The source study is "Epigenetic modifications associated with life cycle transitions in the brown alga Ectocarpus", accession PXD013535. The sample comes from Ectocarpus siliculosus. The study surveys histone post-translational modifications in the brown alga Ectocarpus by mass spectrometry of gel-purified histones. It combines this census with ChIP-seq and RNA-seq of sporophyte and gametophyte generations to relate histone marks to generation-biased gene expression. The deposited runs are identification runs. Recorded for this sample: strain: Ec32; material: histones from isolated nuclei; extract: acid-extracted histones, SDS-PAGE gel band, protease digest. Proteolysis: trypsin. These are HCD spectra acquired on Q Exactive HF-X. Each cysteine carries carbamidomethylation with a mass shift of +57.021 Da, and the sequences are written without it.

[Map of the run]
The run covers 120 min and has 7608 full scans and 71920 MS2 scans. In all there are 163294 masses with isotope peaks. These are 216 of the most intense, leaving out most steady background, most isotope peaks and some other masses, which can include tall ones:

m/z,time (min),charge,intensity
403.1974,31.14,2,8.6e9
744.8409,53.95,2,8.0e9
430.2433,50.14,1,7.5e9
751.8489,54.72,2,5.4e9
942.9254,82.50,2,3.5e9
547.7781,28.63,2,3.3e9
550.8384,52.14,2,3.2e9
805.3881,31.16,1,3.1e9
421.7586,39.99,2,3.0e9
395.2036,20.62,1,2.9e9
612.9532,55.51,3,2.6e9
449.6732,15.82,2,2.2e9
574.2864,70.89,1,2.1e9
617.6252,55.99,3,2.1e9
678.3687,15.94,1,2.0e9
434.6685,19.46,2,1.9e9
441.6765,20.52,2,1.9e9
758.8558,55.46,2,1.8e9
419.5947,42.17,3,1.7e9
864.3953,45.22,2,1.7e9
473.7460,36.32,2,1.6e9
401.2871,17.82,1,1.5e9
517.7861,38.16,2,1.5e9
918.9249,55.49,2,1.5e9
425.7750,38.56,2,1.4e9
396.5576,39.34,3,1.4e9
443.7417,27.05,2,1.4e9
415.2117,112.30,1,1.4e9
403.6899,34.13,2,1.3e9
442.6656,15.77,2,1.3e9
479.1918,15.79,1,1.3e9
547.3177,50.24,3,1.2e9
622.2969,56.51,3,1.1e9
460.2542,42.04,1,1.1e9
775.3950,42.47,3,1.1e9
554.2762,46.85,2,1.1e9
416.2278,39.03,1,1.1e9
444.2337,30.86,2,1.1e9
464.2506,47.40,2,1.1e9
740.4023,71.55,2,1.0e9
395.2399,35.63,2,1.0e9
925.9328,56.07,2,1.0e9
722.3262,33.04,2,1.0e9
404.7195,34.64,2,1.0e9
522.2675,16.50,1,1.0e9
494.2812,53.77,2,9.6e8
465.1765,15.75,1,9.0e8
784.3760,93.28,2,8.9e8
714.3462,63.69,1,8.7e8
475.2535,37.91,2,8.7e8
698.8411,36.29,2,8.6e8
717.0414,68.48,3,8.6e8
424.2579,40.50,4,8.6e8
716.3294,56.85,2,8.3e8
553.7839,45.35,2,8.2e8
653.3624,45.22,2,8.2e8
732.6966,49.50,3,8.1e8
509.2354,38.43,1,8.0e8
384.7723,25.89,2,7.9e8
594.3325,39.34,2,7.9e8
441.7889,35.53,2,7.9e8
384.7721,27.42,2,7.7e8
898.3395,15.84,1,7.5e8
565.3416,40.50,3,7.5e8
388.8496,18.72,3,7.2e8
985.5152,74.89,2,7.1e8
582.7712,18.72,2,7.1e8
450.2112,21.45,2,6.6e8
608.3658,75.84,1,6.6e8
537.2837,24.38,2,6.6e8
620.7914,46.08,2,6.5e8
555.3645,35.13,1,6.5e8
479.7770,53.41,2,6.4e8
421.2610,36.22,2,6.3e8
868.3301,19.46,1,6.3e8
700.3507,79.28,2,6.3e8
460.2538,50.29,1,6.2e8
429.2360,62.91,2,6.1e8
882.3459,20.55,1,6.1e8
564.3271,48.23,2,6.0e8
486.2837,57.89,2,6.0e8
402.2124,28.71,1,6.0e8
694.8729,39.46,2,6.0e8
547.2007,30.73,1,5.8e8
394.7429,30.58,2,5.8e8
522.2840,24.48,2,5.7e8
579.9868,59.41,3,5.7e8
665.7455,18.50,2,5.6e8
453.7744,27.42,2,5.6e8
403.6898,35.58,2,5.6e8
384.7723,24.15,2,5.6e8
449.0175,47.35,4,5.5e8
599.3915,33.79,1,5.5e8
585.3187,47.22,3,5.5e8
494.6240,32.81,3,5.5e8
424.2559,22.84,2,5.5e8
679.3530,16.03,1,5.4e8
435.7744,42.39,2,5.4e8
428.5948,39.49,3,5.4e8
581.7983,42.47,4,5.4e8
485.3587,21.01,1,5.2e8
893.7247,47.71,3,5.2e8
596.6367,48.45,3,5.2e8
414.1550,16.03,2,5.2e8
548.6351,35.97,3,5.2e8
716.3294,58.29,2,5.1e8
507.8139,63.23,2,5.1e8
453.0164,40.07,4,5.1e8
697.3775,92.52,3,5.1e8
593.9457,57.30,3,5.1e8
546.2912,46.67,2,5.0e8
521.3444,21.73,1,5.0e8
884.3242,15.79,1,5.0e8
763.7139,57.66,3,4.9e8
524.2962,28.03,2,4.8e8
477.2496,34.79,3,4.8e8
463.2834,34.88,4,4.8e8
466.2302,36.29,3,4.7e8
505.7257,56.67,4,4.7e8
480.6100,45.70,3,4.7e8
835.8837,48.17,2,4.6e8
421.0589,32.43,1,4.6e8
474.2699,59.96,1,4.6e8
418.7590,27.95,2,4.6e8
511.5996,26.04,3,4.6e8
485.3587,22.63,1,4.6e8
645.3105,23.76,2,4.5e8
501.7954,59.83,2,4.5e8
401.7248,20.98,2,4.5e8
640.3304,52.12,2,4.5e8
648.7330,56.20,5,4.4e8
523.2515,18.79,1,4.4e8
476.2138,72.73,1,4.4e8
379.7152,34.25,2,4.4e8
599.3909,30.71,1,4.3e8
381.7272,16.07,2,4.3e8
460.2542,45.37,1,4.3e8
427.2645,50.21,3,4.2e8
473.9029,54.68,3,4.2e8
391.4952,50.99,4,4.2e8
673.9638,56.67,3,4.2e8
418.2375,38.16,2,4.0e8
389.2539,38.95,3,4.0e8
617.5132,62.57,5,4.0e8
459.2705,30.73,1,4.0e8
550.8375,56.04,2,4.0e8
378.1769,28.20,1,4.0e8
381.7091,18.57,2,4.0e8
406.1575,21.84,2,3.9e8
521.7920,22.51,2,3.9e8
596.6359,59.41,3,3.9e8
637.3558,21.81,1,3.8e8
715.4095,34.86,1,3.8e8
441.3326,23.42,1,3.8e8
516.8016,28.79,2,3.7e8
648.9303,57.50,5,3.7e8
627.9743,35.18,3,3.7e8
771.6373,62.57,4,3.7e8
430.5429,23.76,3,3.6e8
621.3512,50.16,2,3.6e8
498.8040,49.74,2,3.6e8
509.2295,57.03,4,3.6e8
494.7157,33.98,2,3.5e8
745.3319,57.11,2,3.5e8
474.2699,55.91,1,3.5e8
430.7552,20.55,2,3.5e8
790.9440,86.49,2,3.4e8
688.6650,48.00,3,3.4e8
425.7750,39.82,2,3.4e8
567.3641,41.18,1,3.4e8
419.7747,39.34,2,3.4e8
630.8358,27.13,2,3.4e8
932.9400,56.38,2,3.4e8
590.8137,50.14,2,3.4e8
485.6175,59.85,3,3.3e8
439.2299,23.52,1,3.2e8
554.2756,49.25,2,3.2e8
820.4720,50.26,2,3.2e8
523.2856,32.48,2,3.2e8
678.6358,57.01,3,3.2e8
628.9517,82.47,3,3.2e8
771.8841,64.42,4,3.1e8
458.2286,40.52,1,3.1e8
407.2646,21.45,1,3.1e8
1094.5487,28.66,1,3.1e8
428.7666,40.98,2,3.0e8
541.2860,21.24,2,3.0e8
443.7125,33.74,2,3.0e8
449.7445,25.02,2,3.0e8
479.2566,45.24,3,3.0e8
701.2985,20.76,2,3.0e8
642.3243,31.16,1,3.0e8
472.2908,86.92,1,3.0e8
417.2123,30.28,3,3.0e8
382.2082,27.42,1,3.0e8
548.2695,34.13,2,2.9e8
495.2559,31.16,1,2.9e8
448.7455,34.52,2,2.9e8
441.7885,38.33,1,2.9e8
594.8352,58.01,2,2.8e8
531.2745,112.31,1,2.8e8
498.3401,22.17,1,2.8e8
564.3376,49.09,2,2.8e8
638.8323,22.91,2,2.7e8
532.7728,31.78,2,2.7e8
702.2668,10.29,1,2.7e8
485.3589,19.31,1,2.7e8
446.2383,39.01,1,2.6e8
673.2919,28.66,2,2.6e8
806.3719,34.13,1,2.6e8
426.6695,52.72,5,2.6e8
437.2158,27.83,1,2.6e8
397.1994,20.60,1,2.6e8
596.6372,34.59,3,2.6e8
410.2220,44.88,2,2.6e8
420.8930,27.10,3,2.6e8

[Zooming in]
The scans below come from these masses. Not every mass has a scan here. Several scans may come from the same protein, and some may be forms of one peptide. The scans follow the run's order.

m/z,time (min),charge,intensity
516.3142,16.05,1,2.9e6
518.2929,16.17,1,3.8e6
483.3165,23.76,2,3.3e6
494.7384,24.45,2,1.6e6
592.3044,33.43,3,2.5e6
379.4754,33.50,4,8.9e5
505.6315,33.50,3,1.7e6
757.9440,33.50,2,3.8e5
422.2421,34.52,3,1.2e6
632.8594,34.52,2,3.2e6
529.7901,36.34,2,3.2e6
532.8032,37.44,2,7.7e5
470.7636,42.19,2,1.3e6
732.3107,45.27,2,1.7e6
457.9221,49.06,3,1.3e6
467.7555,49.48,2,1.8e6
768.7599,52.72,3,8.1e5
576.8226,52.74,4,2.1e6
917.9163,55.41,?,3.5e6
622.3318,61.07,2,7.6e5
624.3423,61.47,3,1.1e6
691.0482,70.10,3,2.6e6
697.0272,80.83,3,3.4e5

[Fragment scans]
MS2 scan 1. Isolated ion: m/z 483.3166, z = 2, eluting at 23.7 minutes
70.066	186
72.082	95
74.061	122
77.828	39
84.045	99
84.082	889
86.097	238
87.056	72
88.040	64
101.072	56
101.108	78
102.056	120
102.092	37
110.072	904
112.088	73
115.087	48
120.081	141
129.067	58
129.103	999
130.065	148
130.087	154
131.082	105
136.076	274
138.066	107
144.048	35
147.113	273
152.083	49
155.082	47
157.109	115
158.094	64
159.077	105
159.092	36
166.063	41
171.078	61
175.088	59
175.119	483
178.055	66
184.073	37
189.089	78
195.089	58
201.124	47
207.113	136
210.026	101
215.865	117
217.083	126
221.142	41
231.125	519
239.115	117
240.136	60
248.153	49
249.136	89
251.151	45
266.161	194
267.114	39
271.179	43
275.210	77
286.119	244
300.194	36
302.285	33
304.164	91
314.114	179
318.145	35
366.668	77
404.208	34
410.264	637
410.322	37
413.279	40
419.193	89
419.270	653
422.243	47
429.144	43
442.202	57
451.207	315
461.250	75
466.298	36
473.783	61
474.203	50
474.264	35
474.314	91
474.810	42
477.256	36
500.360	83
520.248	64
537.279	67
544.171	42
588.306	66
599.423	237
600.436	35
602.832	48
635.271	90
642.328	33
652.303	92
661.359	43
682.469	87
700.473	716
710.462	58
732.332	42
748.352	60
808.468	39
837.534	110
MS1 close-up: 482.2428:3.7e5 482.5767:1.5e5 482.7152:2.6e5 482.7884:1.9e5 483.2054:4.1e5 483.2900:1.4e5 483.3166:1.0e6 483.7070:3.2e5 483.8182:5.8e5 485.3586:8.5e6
Match: KHTVVLIR
P(correct): 98%
Not ruled out: none
Protein: Phosphoglycerate mutase (Esi_0254_0031, D8LJG3)
Explained peaks:
immonium V: 72.082
immonium T: 74.061
immonium K-NH3: 84.082
immonium L/I: 86.097
a1: 101.108
immonium H: 110.072
immonium R-NH3: 112.088
y1-H2O: 157.109
y1-NH3: 158.094
y1: 175.119
b2-H2O: 248.153
b2-NH3: 249.136
b2: 266.161
y2-NH3: 271.179
TVV internal: 300.194
y7-H2O^2: 410.264
TVVL internal: 413.279
y7^2: 419.270
precursor-H2O^2: 474.314
precursor-NH3^2: 474.810
y4: 500.360
y5: 599.423
y6-H2O: 682.469
y6: 700.473
y7: 837.534

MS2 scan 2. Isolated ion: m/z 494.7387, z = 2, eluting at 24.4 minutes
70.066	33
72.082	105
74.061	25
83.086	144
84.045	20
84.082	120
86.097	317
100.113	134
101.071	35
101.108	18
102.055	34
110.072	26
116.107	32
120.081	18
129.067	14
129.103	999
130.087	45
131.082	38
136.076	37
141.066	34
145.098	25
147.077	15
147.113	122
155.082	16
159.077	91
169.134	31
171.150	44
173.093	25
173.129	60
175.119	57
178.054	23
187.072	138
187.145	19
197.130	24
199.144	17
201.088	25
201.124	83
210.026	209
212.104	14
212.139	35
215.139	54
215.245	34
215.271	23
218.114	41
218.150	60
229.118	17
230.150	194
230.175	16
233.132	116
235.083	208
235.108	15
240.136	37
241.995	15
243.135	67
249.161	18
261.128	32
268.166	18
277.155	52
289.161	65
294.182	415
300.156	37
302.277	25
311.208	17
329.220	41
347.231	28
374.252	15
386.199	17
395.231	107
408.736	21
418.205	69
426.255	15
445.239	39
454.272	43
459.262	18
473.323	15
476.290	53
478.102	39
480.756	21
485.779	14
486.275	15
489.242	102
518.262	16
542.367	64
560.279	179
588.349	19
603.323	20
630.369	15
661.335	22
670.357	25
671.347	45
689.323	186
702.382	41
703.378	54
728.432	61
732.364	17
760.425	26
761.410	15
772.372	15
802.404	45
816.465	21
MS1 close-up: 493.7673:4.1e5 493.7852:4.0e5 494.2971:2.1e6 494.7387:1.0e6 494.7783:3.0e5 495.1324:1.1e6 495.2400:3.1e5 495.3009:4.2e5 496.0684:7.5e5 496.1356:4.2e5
Match: GEIEAAEGGR
P(correct): 99%
Not ruled out: none
Protein: Phosphoglycerate mutase (Esi_0254_0031, D8LJG3)
Explained peaks:
immonium E-H2O: 84.045
immonium L/I: 86.097
immonium E: 102.055
a2: 159.077
y1: 175.119
b2: 187.072
y3: 289.161
b3: 300.156
y4: 418.205
y5: 489.242
y6: 560.279
y7: 689.323
y8: 802.404

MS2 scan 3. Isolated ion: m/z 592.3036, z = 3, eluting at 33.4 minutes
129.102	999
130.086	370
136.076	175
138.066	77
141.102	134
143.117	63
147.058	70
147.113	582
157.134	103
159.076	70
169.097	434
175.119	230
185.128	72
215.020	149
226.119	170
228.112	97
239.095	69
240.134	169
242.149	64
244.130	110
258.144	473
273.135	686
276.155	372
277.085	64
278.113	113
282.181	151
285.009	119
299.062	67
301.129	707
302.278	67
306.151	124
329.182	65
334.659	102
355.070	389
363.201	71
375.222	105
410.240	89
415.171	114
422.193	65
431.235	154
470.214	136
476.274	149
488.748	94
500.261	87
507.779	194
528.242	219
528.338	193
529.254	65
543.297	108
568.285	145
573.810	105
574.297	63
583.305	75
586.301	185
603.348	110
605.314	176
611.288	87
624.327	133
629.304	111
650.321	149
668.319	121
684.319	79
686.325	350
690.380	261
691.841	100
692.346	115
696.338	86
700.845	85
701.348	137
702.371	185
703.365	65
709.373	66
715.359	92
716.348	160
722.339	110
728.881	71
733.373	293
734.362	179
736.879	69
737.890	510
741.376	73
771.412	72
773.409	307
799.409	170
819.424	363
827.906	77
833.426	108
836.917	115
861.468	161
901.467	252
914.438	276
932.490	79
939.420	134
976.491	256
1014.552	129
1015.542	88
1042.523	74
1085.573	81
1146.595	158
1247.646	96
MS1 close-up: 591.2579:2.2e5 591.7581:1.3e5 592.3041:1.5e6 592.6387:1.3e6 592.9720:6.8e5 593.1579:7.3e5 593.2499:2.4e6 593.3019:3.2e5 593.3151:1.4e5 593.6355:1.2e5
Match: HYGGLTGLDKQETVEK
P(correct): 99%
Not ruled out: none
Protein: Phosphoglycerate mutase (Esi_0254_0031, D8LJG3)
Explained peaks:
y1-H2O: 129.102
y1-NH3: 130.086
immonium Y: 136.076
y1: 147.113
TG internal: 159.076
DK internal: 244.130
y2-H2O: 258.144
a2: 273.135
y2: 276.155
YGG internal: 278.113
b2: 301.129
b6-H2O^2: 306.151
GGLT internal: 329.182
b7-H2O^2: 334.659
y3: 375.222
b4: 415.171
y7^2: 431.235
y4: 476.274
y8^2: 488.748
y10^2: 573.810
precursor-H2O^3: 586.301
y5: 605.314
b6-H2O: 611.288
y11^2: 624.327
b6: 629.304
b12^2: 650.321
b7-H2O: 668.319
b7: 686.325
b13-H2O^2: 691.841
b13-H2O^2 M+1: 692.346
b13^2: 700.845
b13^2 M+1: 701.348
y13^2: 709.373
y6-H2O: 715.359
y6-NH3: 716.348
y14-H2O^2: 728.881
y6: 733.373
y14^2: 737.890
b14-H2O^2: 741.376
a8: 771.412
b8: 799.409
y15^2: 819.424
y7: 861.468
b9: 914.438
y8: 976.491
b10: 1042.523
y10: 1146.595
y11: 1247.646

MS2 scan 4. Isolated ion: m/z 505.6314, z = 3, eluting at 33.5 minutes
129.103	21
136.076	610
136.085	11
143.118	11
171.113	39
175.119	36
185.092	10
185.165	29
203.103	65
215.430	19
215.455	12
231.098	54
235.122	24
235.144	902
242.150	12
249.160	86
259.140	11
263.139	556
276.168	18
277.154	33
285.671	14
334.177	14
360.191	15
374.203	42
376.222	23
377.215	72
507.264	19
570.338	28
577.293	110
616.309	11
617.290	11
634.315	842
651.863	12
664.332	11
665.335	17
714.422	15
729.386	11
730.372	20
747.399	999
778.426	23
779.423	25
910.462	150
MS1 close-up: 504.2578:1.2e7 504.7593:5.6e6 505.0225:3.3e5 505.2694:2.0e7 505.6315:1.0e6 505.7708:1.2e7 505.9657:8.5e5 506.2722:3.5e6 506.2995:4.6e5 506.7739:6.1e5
Match: VIPHKDAIAPLQGR
P(correct): 60%
Not ruled out: something else [40%]
Protein: Phosphoglycerate mutase (Esi_0254_0031, D8LJG3), if the peptide is right
Explained peaks:
y1: 175.119
a2: 185.165
y5-NH3^2: 277.154
y5^2: 285.671
y5: 570.338
y12^2: 651.863
Probable co-eluting peptide: VYLGAETTR [z=2] - b2 263.139, y2 276.168, b3 376.222, y3 377.215, y5 577.293, y6 634.315, y7 747.399, y8 910.462

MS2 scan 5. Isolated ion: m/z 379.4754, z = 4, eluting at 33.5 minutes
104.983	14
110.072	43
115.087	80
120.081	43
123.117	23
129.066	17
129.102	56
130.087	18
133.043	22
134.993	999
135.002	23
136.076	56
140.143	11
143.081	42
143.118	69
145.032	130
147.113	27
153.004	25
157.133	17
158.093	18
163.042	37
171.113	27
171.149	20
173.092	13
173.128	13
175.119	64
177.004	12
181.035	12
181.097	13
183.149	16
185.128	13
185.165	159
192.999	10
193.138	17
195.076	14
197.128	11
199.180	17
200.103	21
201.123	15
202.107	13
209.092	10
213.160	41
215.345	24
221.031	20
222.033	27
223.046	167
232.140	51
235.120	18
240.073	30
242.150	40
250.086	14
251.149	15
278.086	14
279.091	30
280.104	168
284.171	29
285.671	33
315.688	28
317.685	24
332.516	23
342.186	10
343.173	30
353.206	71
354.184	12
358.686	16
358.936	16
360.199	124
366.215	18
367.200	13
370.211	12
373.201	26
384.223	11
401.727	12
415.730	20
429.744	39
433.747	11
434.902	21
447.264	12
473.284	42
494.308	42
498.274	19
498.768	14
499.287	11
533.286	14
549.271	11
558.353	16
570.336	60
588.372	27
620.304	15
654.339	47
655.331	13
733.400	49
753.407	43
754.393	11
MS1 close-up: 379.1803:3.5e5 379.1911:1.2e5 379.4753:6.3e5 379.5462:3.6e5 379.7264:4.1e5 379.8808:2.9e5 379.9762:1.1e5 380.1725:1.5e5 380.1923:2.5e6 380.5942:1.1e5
Match: VIPHKDAIAPLQGR
P(correct): 99%
Not ruled out: none
Protein: Phosphoglycerate mutase (Esi_0254_0031, D8LJG3)
Explained peaks:
immonium H: 110.072
y1-NH3: 158.093
y1: 175.119
a2: 185.165
b2: 213.160
y2: 232.140
y5^2: 285.671
y3-H2O: 342.186
y3-NH3: 343.173
y3: 360.199
y4: 473.284
y5: 570.336

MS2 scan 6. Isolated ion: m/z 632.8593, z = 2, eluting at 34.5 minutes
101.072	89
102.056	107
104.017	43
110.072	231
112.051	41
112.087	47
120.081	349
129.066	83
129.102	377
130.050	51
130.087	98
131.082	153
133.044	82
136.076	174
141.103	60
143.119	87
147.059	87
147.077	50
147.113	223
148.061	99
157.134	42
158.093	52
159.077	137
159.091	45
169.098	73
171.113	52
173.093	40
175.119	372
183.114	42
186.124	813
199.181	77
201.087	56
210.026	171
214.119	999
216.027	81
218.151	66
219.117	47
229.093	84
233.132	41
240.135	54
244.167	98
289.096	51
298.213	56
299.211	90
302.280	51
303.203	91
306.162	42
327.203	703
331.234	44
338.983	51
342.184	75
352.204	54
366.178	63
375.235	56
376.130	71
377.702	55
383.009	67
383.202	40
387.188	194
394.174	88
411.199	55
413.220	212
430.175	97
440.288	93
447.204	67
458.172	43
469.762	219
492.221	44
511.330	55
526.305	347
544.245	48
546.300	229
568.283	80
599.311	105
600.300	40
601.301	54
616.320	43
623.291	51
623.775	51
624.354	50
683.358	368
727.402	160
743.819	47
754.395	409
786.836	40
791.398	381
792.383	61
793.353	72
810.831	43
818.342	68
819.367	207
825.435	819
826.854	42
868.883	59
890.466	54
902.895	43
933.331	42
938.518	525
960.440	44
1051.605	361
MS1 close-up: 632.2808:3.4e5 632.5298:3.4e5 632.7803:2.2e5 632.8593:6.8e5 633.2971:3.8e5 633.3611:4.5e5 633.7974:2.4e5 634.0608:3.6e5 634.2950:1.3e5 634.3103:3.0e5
Match: NVLIAAHGNSLR
P(correct): 99%
Not ruled out: none
Protein: Phosphoglycerate mutase (Esi_0254_0031, D8LJG3)
Explained peaks:
immonium H: 110.072
immonium R-NH3: 112.087
y1-NH3: 158.093
y1: 175.119
a2: 186.124
b2: 214.119
LIA internal: 298.213
a3: 299.211
b3: 327.203
y6^2: 342.184
y3: 375.235
y7^2: 377.702
y8^2: 413.220
b4: 440.288
y9^2: 469.762
b5: 511.330
y10^2: 526.305
y5: 546.300
precursor-NH3^2: 624.354
y6: 683.358
y7: 754.395
y8: 825.435
y9: 938.518
y10: 1051.605
Probable co-eluting peptide: GGNM(ox)VPAM(ox)IDTK [z=2] - y1 147.113, b3 229.093, b4 376.130, y7 791.398, y8 890.466

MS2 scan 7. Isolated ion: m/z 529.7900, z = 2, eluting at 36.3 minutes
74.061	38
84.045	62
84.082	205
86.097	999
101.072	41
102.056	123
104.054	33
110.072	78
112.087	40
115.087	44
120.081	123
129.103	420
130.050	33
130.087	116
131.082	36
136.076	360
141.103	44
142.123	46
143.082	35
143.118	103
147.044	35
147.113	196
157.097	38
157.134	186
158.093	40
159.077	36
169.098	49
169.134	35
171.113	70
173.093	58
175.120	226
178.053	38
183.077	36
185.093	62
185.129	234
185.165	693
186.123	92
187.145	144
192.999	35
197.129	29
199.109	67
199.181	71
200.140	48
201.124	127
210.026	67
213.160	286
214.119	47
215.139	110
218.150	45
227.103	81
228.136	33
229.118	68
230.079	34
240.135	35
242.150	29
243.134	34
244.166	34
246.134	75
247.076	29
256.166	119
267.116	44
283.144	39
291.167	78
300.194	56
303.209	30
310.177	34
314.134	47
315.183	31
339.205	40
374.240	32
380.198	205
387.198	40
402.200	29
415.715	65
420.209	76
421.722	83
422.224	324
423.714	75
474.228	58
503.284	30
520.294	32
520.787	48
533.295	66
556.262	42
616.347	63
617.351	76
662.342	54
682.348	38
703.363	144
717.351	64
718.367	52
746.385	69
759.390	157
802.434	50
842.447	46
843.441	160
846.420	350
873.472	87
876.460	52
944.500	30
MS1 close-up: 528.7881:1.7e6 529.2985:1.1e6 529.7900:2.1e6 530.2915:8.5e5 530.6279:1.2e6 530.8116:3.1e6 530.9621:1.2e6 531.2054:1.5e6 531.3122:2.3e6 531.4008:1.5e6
Match: VISPEIESGK
P(correct): 99%
Not ruled out: none
Protein: Phosphoglycerate mutase (Esi_0254_0031, D8LJG3)
Explained peaks:
immonium E-H2O: 84.045
immonium K-NH3: 84.082
immonium L/I: 86.097
immonium E: 102.056
y1-H2O: 129.103
y1-NH3: 130.087
y1: 147.113
a2: 185.165
y2-H2O: 186.123
b2: 213.160
y3: 291.167
b3: 300.194
SPE internal: 314.134
y7^2: 380.198
y4-H2O: 402.200
y4: 420.209
y8^2: 423.714
precursor-H2O^2: 520.787
y5: 533.295
PEIES internal: 556.262
y6: 662.342
y7: 759.390
y8: 846.420

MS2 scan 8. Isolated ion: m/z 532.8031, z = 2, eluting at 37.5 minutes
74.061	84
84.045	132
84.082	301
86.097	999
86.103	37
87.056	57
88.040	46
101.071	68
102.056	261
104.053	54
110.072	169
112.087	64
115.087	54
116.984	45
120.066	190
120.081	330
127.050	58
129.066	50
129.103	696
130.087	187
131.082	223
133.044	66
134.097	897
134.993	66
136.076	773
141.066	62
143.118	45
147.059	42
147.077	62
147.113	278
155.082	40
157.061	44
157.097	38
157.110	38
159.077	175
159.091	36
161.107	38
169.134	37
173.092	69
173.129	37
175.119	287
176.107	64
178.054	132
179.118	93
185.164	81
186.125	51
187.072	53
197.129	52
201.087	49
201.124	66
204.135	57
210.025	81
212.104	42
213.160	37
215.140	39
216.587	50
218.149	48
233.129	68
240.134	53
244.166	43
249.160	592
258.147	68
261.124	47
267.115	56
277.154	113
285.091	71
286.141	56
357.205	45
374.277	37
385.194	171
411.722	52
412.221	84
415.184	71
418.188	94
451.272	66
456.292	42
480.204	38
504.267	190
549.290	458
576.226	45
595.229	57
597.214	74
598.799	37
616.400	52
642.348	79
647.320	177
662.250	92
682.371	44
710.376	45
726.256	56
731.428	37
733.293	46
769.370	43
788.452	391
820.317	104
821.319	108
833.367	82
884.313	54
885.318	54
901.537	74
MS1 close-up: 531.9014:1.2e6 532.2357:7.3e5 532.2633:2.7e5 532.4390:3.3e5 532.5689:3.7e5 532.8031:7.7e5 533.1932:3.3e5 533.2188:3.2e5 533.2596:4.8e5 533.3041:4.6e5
Match: YLGDLEKVK
P(correct): 99%
Not ruled out: none
Protein: Phosphoglycerate mutase (Esi_0254_0031, D8LJG3)
Explained peaks:
immonium E-H2O: 84.045
immonium K-NH3: 84.082
immonium L/I: 86.097
immonium D: 88.040
immonium E: 102.056
y1-H2O: 129.103
y1-NH3: 130.087
immonium Y: 136.076
y1: 147.113
a2: 249.160
b2: 277.154
LGD internal: 286.141
y3: 374.277
GDLE internal: 415.184
y8^2: 451.272
y5: 616.400
y6: 731.428
y7: 788.452
y8: 901.537

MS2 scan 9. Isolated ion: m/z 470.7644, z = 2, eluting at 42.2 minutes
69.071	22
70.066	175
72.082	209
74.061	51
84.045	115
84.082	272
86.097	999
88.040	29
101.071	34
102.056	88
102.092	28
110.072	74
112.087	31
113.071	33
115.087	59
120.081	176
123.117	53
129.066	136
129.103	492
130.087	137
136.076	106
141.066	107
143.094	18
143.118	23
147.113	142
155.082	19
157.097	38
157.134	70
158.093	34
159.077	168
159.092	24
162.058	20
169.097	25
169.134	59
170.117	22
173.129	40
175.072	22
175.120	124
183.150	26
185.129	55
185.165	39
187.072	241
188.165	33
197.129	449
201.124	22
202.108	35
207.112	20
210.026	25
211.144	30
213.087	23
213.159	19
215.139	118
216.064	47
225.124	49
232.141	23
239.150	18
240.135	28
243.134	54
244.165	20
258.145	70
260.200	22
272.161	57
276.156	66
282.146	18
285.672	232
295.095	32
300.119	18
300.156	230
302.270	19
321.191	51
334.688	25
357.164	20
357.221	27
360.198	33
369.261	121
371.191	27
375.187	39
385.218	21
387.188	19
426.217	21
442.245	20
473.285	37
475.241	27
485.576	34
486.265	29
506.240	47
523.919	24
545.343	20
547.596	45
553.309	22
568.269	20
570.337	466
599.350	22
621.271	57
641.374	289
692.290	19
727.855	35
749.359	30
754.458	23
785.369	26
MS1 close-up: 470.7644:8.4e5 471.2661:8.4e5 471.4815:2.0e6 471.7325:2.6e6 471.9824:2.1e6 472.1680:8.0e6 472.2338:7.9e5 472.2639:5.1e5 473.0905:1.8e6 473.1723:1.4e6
Compared with scan 5, this peptide measures about 574.36 Da lighter. The peaks in common include scan 5's y1, y2, y3, y4, y5 and y5^2.
Match: DAIAPLQGR
P(correct): 99%
Not ruled out: none
Protein: Phosphoglycerate mutase (Esi_0254_0031, D8LJG3)
Explained peaks:
immonium P: 70.066
immonium Q-NH3: 84.045
immonium L/I: 86.097
a1: 88.040
immonium Q: 101.071
immonium R-NH3: 112.087
AI-CO internal: 157.134
y1-NH3: 158.093
a2: 159.077
AP internal: 169.097
y1: 175.120
PL-CO internal: 183.150
AI internal: 185.129
b2: 187.072
PL internal: 211.144
y2: 232.141
a3: 272.161
b3-H2O: 282.146
y5^2: 285.672
b3: 300.156
y6^2: 321.191
y3: 360.198
b4: 371.191
y4: 473.285
y5-NH3: 553.309
y5: 570.337
y6: 641.374
y7: 754.458

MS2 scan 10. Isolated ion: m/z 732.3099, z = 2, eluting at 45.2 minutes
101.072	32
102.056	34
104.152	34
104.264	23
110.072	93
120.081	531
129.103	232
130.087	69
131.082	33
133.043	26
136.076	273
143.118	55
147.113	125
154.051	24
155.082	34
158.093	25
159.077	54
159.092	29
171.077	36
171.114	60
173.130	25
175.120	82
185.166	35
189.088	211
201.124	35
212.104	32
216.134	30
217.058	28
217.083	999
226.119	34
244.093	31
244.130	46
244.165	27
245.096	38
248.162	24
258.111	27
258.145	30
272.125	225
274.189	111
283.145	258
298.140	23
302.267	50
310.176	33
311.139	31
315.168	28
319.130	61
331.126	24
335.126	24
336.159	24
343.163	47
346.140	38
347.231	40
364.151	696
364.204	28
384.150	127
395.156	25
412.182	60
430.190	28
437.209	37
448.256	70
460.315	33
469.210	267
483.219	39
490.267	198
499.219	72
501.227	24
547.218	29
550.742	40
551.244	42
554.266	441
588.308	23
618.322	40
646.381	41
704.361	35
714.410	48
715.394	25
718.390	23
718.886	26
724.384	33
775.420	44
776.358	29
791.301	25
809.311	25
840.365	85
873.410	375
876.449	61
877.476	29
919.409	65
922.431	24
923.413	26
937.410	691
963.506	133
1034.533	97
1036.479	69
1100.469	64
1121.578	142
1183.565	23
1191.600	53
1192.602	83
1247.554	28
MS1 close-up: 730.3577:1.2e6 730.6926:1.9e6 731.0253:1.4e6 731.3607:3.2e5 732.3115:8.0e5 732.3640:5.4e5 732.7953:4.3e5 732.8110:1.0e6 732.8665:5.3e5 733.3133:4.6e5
Match: SEFYPGNDPM(ox)YK
P(correct): 99%
Not ruled out: none
Protein: Phosphoglycerate mutase (Esi_0254_0031, D8LJG3)
Explained peaks:
immonium E: 102.056
immonium F: 120.081
y1-H2O: 129.103
y1-NH3: 130.087
immonium Y: 136.076
y1: 147.113
PG internal: 155.082
a2: 189.088
b2: 217.083
PM(ox) internal: 245.096
FY-CO internal: 283.145
y2: 310.176
FY internal: 311.139
a3: 336.159
b3-H2O: 346.140
b3: 364.151
PGND internal: 384.150
y8-CH4SO^2: 437.209
y8^2: 469.210
y4-CH4SO: 490.267
y9^2: 550.742
y9^2 M+1: 551.244
y4: 554.266
y7-CH4SO: 776.358
y7: 840.365
y8-CH4SO: 873.410
y8-H2O: 919.409
y8: 937.410
y9-CH4SO: 1036.479
y9: 1100.469
y10: 1247.554
Probable co-eluting peptide: GDVASASTEADLTVK [z=2] - b3 272.125, b4 343.163, y3 347.231, y4 460.315, y6 646.381, y7 775.420, y9 963.506, y10 1034.533, y11 1121.578, y12 1192.602

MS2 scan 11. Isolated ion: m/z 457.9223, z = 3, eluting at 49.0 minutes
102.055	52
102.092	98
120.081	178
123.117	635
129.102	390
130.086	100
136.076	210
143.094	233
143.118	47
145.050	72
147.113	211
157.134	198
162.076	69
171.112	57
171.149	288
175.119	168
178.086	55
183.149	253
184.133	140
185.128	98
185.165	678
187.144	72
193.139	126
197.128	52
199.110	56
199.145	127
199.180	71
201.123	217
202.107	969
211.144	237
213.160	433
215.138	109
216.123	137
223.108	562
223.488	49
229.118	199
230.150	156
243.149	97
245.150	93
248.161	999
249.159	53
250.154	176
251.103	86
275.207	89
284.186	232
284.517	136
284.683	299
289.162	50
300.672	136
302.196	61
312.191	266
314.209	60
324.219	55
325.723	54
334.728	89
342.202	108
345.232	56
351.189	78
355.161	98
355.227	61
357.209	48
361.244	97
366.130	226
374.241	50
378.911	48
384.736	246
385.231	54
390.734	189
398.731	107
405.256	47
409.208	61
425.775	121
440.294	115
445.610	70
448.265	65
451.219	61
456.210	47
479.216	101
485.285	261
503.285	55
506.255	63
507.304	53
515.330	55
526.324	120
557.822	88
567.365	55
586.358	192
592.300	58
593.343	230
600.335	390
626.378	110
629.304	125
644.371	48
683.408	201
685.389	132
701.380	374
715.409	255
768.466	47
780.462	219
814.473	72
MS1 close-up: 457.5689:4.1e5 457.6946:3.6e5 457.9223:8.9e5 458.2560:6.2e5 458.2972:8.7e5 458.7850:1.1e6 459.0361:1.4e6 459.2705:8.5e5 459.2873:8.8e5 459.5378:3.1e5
Match: SYDILPPPVDKK
P(correct): 99%
Not ruled out: none
Protein: Phosphoglycerate mutase (Esi_0254_0031, D8LJG3)
Explained peaks:
y1-H2O: 129.102
y1-NH3: 130.086
immonium Y: 136.076
y1: 147.113
a2: 223.108
b2: 251.103
y2: 275.207
b3: 366.130
y7^2: 390.734
a4: 451.219
b4: 479.216
y5: 586.358
b5: 592.300
y6: 683.408
y7: 780.462
Probable co-eluting peptide: VVAELLGGR [z=2] - y1 175.119, b2 199.145, y3 289.162, y5 515.330, y6 644.371, y7 715.409, y8 814.473

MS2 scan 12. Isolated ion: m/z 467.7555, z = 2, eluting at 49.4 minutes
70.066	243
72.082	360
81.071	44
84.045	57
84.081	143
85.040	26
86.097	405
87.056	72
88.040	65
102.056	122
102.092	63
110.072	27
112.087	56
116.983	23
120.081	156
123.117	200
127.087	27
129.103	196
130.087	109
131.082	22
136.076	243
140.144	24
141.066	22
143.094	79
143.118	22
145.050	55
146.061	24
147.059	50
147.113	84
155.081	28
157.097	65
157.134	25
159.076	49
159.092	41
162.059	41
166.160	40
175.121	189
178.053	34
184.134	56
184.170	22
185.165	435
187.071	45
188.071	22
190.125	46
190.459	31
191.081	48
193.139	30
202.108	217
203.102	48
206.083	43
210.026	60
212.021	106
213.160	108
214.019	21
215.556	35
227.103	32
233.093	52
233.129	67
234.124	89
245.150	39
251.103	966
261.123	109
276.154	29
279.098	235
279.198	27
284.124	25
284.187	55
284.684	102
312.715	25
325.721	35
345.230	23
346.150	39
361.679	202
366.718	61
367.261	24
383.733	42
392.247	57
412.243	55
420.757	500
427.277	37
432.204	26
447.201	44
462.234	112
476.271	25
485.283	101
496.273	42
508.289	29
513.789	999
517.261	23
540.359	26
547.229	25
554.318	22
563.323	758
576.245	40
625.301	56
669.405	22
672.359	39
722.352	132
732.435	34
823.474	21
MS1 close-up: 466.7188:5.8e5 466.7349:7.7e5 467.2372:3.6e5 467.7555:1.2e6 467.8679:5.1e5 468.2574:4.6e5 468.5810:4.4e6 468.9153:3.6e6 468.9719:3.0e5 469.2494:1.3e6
Match: VLPYWEK
P(correct): 95%
Not ruled out: none
Protein: Phosphoglycerate mutase (Esi_0254_0031, D8LJG3)
Explained peaks:
immonium P: 70.066
immonium V: 72.082
immonium E-H2O: 84.045
immonium K-NH3: 84.081
immonium L/I: 86.097
immonium E: 102.056
y1-H2O: 129.103
y1-NH3: 130.087
immonium Y: 136.076
y1: 147.113
immonium W: 159.092
a2: 185.165
b2: 213.160
y2: 276.154
y5^2: 361.679
PYW internal: 447.201
y3: 462.234
PYWE internal: 576.245
y4: 625.301
y5: 722.352

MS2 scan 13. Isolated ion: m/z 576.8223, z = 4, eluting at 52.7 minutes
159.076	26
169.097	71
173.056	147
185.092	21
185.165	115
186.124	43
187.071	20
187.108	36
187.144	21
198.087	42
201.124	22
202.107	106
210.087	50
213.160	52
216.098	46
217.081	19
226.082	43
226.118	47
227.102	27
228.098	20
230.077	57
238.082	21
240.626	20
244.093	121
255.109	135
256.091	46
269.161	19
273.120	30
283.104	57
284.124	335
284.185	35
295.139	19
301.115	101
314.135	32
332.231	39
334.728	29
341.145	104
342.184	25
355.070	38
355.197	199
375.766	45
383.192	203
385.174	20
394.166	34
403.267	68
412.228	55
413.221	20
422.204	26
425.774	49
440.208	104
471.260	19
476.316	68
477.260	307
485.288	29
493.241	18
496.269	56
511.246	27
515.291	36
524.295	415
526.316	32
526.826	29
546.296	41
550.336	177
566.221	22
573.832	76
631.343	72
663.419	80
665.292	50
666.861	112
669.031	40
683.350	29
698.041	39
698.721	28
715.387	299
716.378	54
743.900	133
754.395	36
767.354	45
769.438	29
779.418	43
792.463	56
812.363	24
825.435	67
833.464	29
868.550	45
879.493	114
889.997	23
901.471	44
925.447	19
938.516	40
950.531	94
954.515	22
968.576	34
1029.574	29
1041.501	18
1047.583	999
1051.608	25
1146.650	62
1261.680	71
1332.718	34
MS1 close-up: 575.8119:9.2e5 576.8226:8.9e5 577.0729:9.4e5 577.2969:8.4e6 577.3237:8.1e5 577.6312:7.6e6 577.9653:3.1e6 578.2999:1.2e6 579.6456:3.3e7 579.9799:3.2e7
Against scan 6, this peptide measures about 1039.56 Da heavier. Shared peaks include that scan's y5, y6, y6^2, y7, y8, y8^2, y9 and y10.
Match: VISPEIESGKNVLIAAHGNSLR
P(correct): 90%
Not ruled out: none
Protein: Phosphoglycerate mutase (Esi_0254_0031, D8LJG3)
Explained peaks:
a2: 185.165
b2: 213.160
y6^2: 342.184
y8^2: 413.221
y4-H2O: 471.260
y5: 546.296
y19^3: 669.031
y6: 683.350
y20^3: 698.041
y7: 754.395
y8: 825.435
y16^2: 833.464
y17^2: 889.997
y9: 938.516
y18^2: 954.515
y10: 1051.608
Probable co-eluting peptide: GDAGPADVPASEIFAGKK [z=3] - b2 173.056, b3 244.093, b4 301.115, y3 332.231, y4 403.267, y5 550.336, y6 663.419, y7 792.463, y8 879.493, y9 950.531, y10 1047.583, y11 1146.650, y12 1261.680, y13 1332.718

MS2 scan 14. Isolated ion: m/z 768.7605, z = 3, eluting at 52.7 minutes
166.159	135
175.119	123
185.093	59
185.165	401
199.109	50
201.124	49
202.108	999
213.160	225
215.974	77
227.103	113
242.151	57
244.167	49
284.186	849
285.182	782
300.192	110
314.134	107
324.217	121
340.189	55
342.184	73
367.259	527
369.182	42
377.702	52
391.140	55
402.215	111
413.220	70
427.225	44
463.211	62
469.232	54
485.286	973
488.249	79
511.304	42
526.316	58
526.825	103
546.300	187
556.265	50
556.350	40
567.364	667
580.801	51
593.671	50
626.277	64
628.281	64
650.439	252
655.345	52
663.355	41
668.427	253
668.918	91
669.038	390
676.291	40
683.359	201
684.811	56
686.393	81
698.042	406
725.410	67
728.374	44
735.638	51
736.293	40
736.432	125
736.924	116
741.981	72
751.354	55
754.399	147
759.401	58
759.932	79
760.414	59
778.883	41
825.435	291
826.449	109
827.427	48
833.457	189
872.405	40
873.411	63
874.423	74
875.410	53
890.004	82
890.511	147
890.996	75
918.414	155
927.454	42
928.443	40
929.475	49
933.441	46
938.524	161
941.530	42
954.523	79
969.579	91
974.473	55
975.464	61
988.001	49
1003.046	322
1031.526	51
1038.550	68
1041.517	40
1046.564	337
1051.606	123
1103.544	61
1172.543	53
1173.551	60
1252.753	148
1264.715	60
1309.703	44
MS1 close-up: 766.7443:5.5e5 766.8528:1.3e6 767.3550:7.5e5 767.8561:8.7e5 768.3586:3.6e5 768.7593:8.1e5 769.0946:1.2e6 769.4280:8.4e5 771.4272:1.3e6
Same neutral mass as scan 13, at another charge and at about the same time. Recurring here: that scan's y8^2, y9, y10, y16^2, y17^2, y18^2, y19^3 and y20^3.
Match: VISPEIESGKNVLIAAHGNSLR
P(correct): 99%
Not ruled out: none
Protein: Phosphoglycerate mutase (Esi_0254_0031, D8LJG3)
Explained peaks:
y1: 175.119
a2: 185.165
b2: 213.160
b3: 300.192
SPE internal: 314.134
PEI internal: 340.189
y6^2: 342.184
y7^2: 377.702
y8^2: 413.220
PEIE internal: 469.232
y5: 546.300
PEIES internal: 556.265
y19^3: 669.038
y6: 683.359
y20^3: 698.042
y7: 754.399
y15-H2O^2: 759.932
y15-NH3^2: 760.414
y8: 825.435
y16^2: 833.457
y17^2: 890.004
y17^2 M+1: 890.511
y9: 938.524
y18^2: 954.523
y19^2: 1003.046
y20^2: 1046.564
y10: 1051.606
y12: 1264.715

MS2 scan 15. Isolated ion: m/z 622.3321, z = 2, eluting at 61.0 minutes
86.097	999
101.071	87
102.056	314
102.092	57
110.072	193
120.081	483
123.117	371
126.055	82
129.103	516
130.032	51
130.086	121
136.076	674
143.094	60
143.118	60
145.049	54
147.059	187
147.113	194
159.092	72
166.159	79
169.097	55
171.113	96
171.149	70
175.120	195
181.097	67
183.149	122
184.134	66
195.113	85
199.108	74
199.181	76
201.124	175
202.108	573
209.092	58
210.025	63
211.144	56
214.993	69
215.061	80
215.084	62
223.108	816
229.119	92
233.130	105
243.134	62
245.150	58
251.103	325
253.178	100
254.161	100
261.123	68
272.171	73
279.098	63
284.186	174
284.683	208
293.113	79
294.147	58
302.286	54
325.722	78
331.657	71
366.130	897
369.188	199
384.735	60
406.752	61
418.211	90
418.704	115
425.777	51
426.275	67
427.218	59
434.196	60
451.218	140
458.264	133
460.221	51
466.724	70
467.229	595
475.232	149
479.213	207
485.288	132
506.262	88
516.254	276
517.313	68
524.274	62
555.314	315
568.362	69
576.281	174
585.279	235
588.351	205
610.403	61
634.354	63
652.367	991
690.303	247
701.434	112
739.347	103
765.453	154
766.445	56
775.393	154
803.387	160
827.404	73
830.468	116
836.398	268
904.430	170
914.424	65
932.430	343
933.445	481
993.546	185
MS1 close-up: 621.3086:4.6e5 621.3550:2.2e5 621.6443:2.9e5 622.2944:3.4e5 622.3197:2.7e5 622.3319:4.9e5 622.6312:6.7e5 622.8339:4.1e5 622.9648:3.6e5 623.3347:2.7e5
Against scan 11, this peptide measures about 128.10 Da lighter. The peaks in common include that scan's b2, b3, b4 and y1. Moved by the same mass: scan 11's y5 to 458.264 (y4 here), y6 to 555.314 (y5 here), y7 to 652.367 (y6 here).
Match: SYDILPPPVDK
P(correct): 99%
Not ruled out: none
Protein: Phosphoglycerate mutase (Esi_0254_0031, D8LJG3)
Explained peaks:
immonium L/I: 86.097
y1-H2O: 129.103
y1-NH3: 130.086
immonium Y: 136.076
y1: 147.113
a2: 223.108
b2: 251.103
b3: 366.130
a4: 451.218
y4: 458.264
b4: 479.213
PPPVD internal: 506.262
y5: 555.314
y6-H2O: 634.354
y6: 652.367
y7: 765.453

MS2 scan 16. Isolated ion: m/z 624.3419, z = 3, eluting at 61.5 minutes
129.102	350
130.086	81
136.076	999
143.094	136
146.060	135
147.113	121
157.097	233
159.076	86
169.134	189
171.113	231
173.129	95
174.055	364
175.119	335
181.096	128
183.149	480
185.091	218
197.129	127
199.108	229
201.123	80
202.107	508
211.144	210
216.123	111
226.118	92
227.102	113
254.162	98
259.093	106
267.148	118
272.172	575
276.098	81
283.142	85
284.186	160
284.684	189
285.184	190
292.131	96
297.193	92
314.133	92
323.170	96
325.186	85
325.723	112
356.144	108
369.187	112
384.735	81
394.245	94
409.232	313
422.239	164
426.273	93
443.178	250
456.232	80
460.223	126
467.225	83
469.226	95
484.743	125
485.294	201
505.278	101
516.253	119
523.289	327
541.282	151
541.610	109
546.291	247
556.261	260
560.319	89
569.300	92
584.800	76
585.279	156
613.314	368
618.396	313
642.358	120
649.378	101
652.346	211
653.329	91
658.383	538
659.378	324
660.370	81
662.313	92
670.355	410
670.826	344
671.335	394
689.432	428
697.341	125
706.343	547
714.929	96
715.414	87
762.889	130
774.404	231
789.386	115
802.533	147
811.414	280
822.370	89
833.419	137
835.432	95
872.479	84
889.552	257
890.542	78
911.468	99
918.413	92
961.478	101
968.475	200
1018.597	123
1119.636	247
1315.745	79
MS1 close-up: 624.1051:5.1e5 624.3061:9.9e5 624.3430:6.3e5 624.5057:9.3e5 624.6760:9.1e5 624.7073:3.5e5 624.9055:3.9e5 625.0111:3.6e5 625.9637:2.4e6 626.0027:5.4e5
Match: SPEELPVTESLATTLKR
P(correct): 99%
Not ruled out: none
Protein: Phosphoglycerate mutase (Esi_0254_0031, D8LJG3)
Explained peaks:
a2: 157.097
y1: 175.119
b2: 185.091
b3: 314.133
PEE internal: 356.144
b4: 443.178
PEEL internal: 469.226
b5: 556.261
y10^2: 560.319
y5: 618.396
y12-H2O^2: 649.378
y12^2: 658.383
y6: 689.432
y13^2: 714.929
b8-H2O: 835.432
y8: 889.552
y9: 1018.597
y10: 1119.636
y12: 1315.745

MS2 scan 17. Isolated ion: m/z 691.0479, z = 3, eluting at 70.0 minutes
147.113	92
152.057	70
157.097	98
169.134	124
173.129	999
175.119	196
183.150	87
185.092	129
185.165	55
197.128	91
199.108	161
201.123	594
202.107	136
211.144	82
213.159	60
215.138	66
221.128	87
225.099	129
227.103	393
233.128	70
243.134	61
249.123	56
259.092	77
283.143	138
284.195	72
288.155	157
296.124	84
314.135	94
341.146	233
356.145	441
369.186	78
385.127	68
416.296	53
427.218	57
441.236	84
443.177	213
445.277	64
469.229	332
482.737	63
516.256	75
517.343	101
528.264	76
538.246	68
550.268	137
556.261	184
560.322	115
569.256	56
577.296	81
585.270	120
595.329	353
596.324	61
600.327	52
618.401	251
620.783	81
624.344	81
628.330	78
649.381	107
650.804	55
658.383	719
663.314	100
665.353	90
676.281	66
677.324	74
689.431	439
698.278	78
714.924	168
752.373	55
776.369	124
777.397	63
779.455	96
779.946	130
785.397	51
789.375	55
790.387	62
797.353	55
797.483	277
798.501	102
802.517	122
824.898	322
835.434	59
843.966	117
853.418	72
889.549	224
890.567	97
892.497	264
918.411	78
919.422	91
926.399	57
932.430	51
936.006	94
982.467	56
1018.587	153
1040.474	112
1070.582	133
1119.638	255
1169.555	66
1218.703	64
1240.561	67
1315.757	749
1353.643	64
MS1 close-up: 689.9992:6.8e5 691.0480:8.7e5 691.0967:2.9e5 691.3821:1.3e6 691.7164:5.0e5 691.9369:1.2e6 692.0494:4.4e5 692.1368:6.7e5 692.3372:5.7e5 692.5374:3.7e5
Relative to scan 16, this peptide measures about 200.12 Da heavier. Shared peaks include scan 16's y6, y8, y9, y10, y10^2, y12, y12^2 and y13^2.
Match: SLSPEELPVTESLATTLKR
P(correct): 99%
Not ruled out: none
Protein: Phosphoglycerate mutase (Esi_0254_0031, D8LJG3)
Explained peaks:
SP-CO internal: 157.097
PV-CO internal: 169.134
a2: 173.129
y1: 175.119
LP-CO internal: 183.150
SP internal: 185.092
PV internal: 197.128
PE-CO internal: 199.108
b2: 201.123
LP internal: 211.144
TL internal: 215.138
PE internal: 227.103
EL internal: 243.134
EE internal: 259.092
b3: 288.155
SPE-H2O internal: 296.124
SPE internal: 314.135
PEE internal: 356.145
y3: 416.296
LSPE internal: 427.218
SPEE internal: 443.177
y8^2: 445.277
PEEL internal: 469.229
y4: 517.343
y10^2: 560.322
y16^3: 595.329
y17^3: 624.344
y12-H2O^2: 649.381
y12^2: 658.383
PEELPV internal: 665.353
y6: 689.431
y13^2: 714.924
y7: 802.517
y15^2: 843.966
y8: 889.549
y16^2: 892.497
y17^2: 936.006
y9: 1018.587
y10: 1119.638
y11: 1218.703
y12: 1315.757

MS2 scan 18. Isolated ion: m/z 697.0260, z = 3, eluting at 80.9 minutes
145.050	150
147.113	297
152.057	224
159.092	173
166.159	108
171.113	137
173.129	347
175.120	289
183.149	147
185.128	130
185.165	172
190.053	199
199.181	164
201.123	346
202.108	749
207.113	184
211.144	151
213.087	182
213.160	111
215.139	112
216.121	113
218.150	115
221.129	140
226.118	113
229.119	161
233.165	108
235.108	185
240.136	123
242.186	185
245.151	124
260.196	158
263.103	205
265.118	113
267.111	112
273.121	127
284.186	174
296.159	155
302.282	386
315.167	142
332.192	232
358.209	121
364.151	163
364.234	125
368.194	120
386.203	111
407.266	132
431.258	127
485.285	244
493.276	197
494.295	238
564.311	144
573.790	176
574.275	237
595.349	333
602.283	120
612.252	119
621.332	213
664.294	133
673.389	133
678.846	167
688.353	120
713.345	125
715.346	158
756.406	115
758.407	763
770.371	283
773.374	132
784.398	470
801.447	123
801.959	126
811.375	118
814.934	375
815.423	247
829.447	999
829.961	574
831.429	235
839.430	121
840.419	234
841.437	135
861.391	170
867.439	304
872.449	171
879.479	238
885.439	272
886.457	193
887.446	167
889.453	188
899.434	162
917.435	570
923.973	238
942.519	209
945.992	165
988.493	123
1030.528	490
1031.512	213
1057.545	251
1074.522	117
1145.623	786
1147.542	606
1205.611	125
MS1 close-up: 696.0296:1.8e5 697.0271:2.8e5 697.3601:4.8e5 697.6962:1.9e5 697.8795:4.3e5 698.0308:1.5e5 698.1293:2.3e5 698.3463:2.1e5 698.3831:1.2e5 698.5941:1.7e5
Match: LIHEAGYTFDIAYTSFLK
P(correct): 99%
Not ruled out: none
Protein: Phosphoglycerate mutase (Esi_0254_0031, D8LJG3)
Explained peaks:
y1: 147.113
a2: 199.181
y2-H2O: 242.186
y2: 260.196
TFD internal: 364.151
b3: 364.234
y3: 407.266
b4: 493.276
y4: 494.295
b5: 564.311
b10^2: 574.275
y5: 595.349
b6: 621.332
a7: 756.406
y6: 758.407
b7: 784.398
y7: 829.447
b8-H2O: 867.439
b8: 885.439
y8: 942.519
y17^2: 988.493
y9: 1057.545
b10: 1147.542

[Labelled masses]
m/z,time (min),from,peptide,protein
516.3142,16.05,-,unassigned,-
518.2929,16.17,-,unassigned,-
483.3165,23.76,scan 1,KHTVVLIR,Phosphoglycerate mutase (D8LJG3)
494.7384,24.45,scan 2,GEIEAAEGGR,Phosphoglycerate mutase (D8LJG3)
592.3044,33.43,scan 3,HYGGLTGLDKQETVEK,Phosphoglycerate mutase (D8LJG3)
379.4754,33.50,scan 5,VIPHKDAIAPLQGR,Phosphoglycerate mutase (D8LJG3)
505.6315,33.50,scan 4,VIPHKDAIAPLQGR (uncertain),"Phosphoglycerate mutase (D8LJG3), if the peptide is right"
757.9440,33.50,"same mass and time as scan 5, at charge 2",VIPHKDAIAPLQGR,Phosphoglycerate mutase (D8LJG3)
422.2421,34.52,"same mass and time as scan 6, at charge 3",NVLIAAHGNSLR,Phosphoglycerate mutase (D8LJG3)
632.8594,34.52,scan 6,NVLIAAHGNSLR,Phosphoglycerate mutase (D8LJG3)
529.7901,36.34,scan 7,VISPEIESGK,Phosphoglycerate mutase (D8LJG3)
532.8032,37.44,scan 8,YLGDLEKVK,Phosphoglycerate mutase (D8LJG3)
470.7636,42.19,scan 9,DAIAPLQGR,Phosphoglycerate mutase (D8LJG3)
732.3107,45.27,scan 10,SEFYPGNDPM(ox)YK,Phosphoglycerate mutase (D8LJG3)
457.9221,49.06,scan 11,SYDILPPPVDKK,Phosphoglycerate mutase (D8LJG3)
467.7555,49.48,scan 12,VLPYWEK,Phosphoglycerate mutase (D8LJG3)
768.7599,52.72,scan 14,VISPEIESGKNVLIAAHGNSLR,Phosphoglycerate mutase (D8LJG3)
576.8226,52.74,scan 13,VISPEIESGKNVLIAAHGNSLR,Phosphoglycerate mutase (D8LJG3)
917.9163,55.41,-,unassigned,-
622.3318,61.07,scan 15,SYDILPPPVDK,Phosphoglycerate mutase (D8LJG3)
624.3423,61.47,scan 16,SPEELPVTESLATTLKR,Phosphoglycerate mutase (D8LJG3)
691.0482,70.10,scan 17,SLSPEELPVTESLATTLKR,Phosphoglycerate mutase (D8LJG3)
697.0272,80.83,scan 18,LIHEAGYTFDIAYTSFLK,Phosphoglycerate mutase (D8LJG3)

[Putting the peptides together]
- Scans 1, 2, 3, 5, 6, 7, 8, 9, 10, 11, 12, 13, 14, 15, 16, 17 and 18: 16 peptides of Phosphoglycerate mutase (Esi_0254_0031, D8LJG3). These scans cover residues 32-39, 63-90, 120-135, 147-218 and 253-275 of its 294 residues. Scan 4 may belong here too.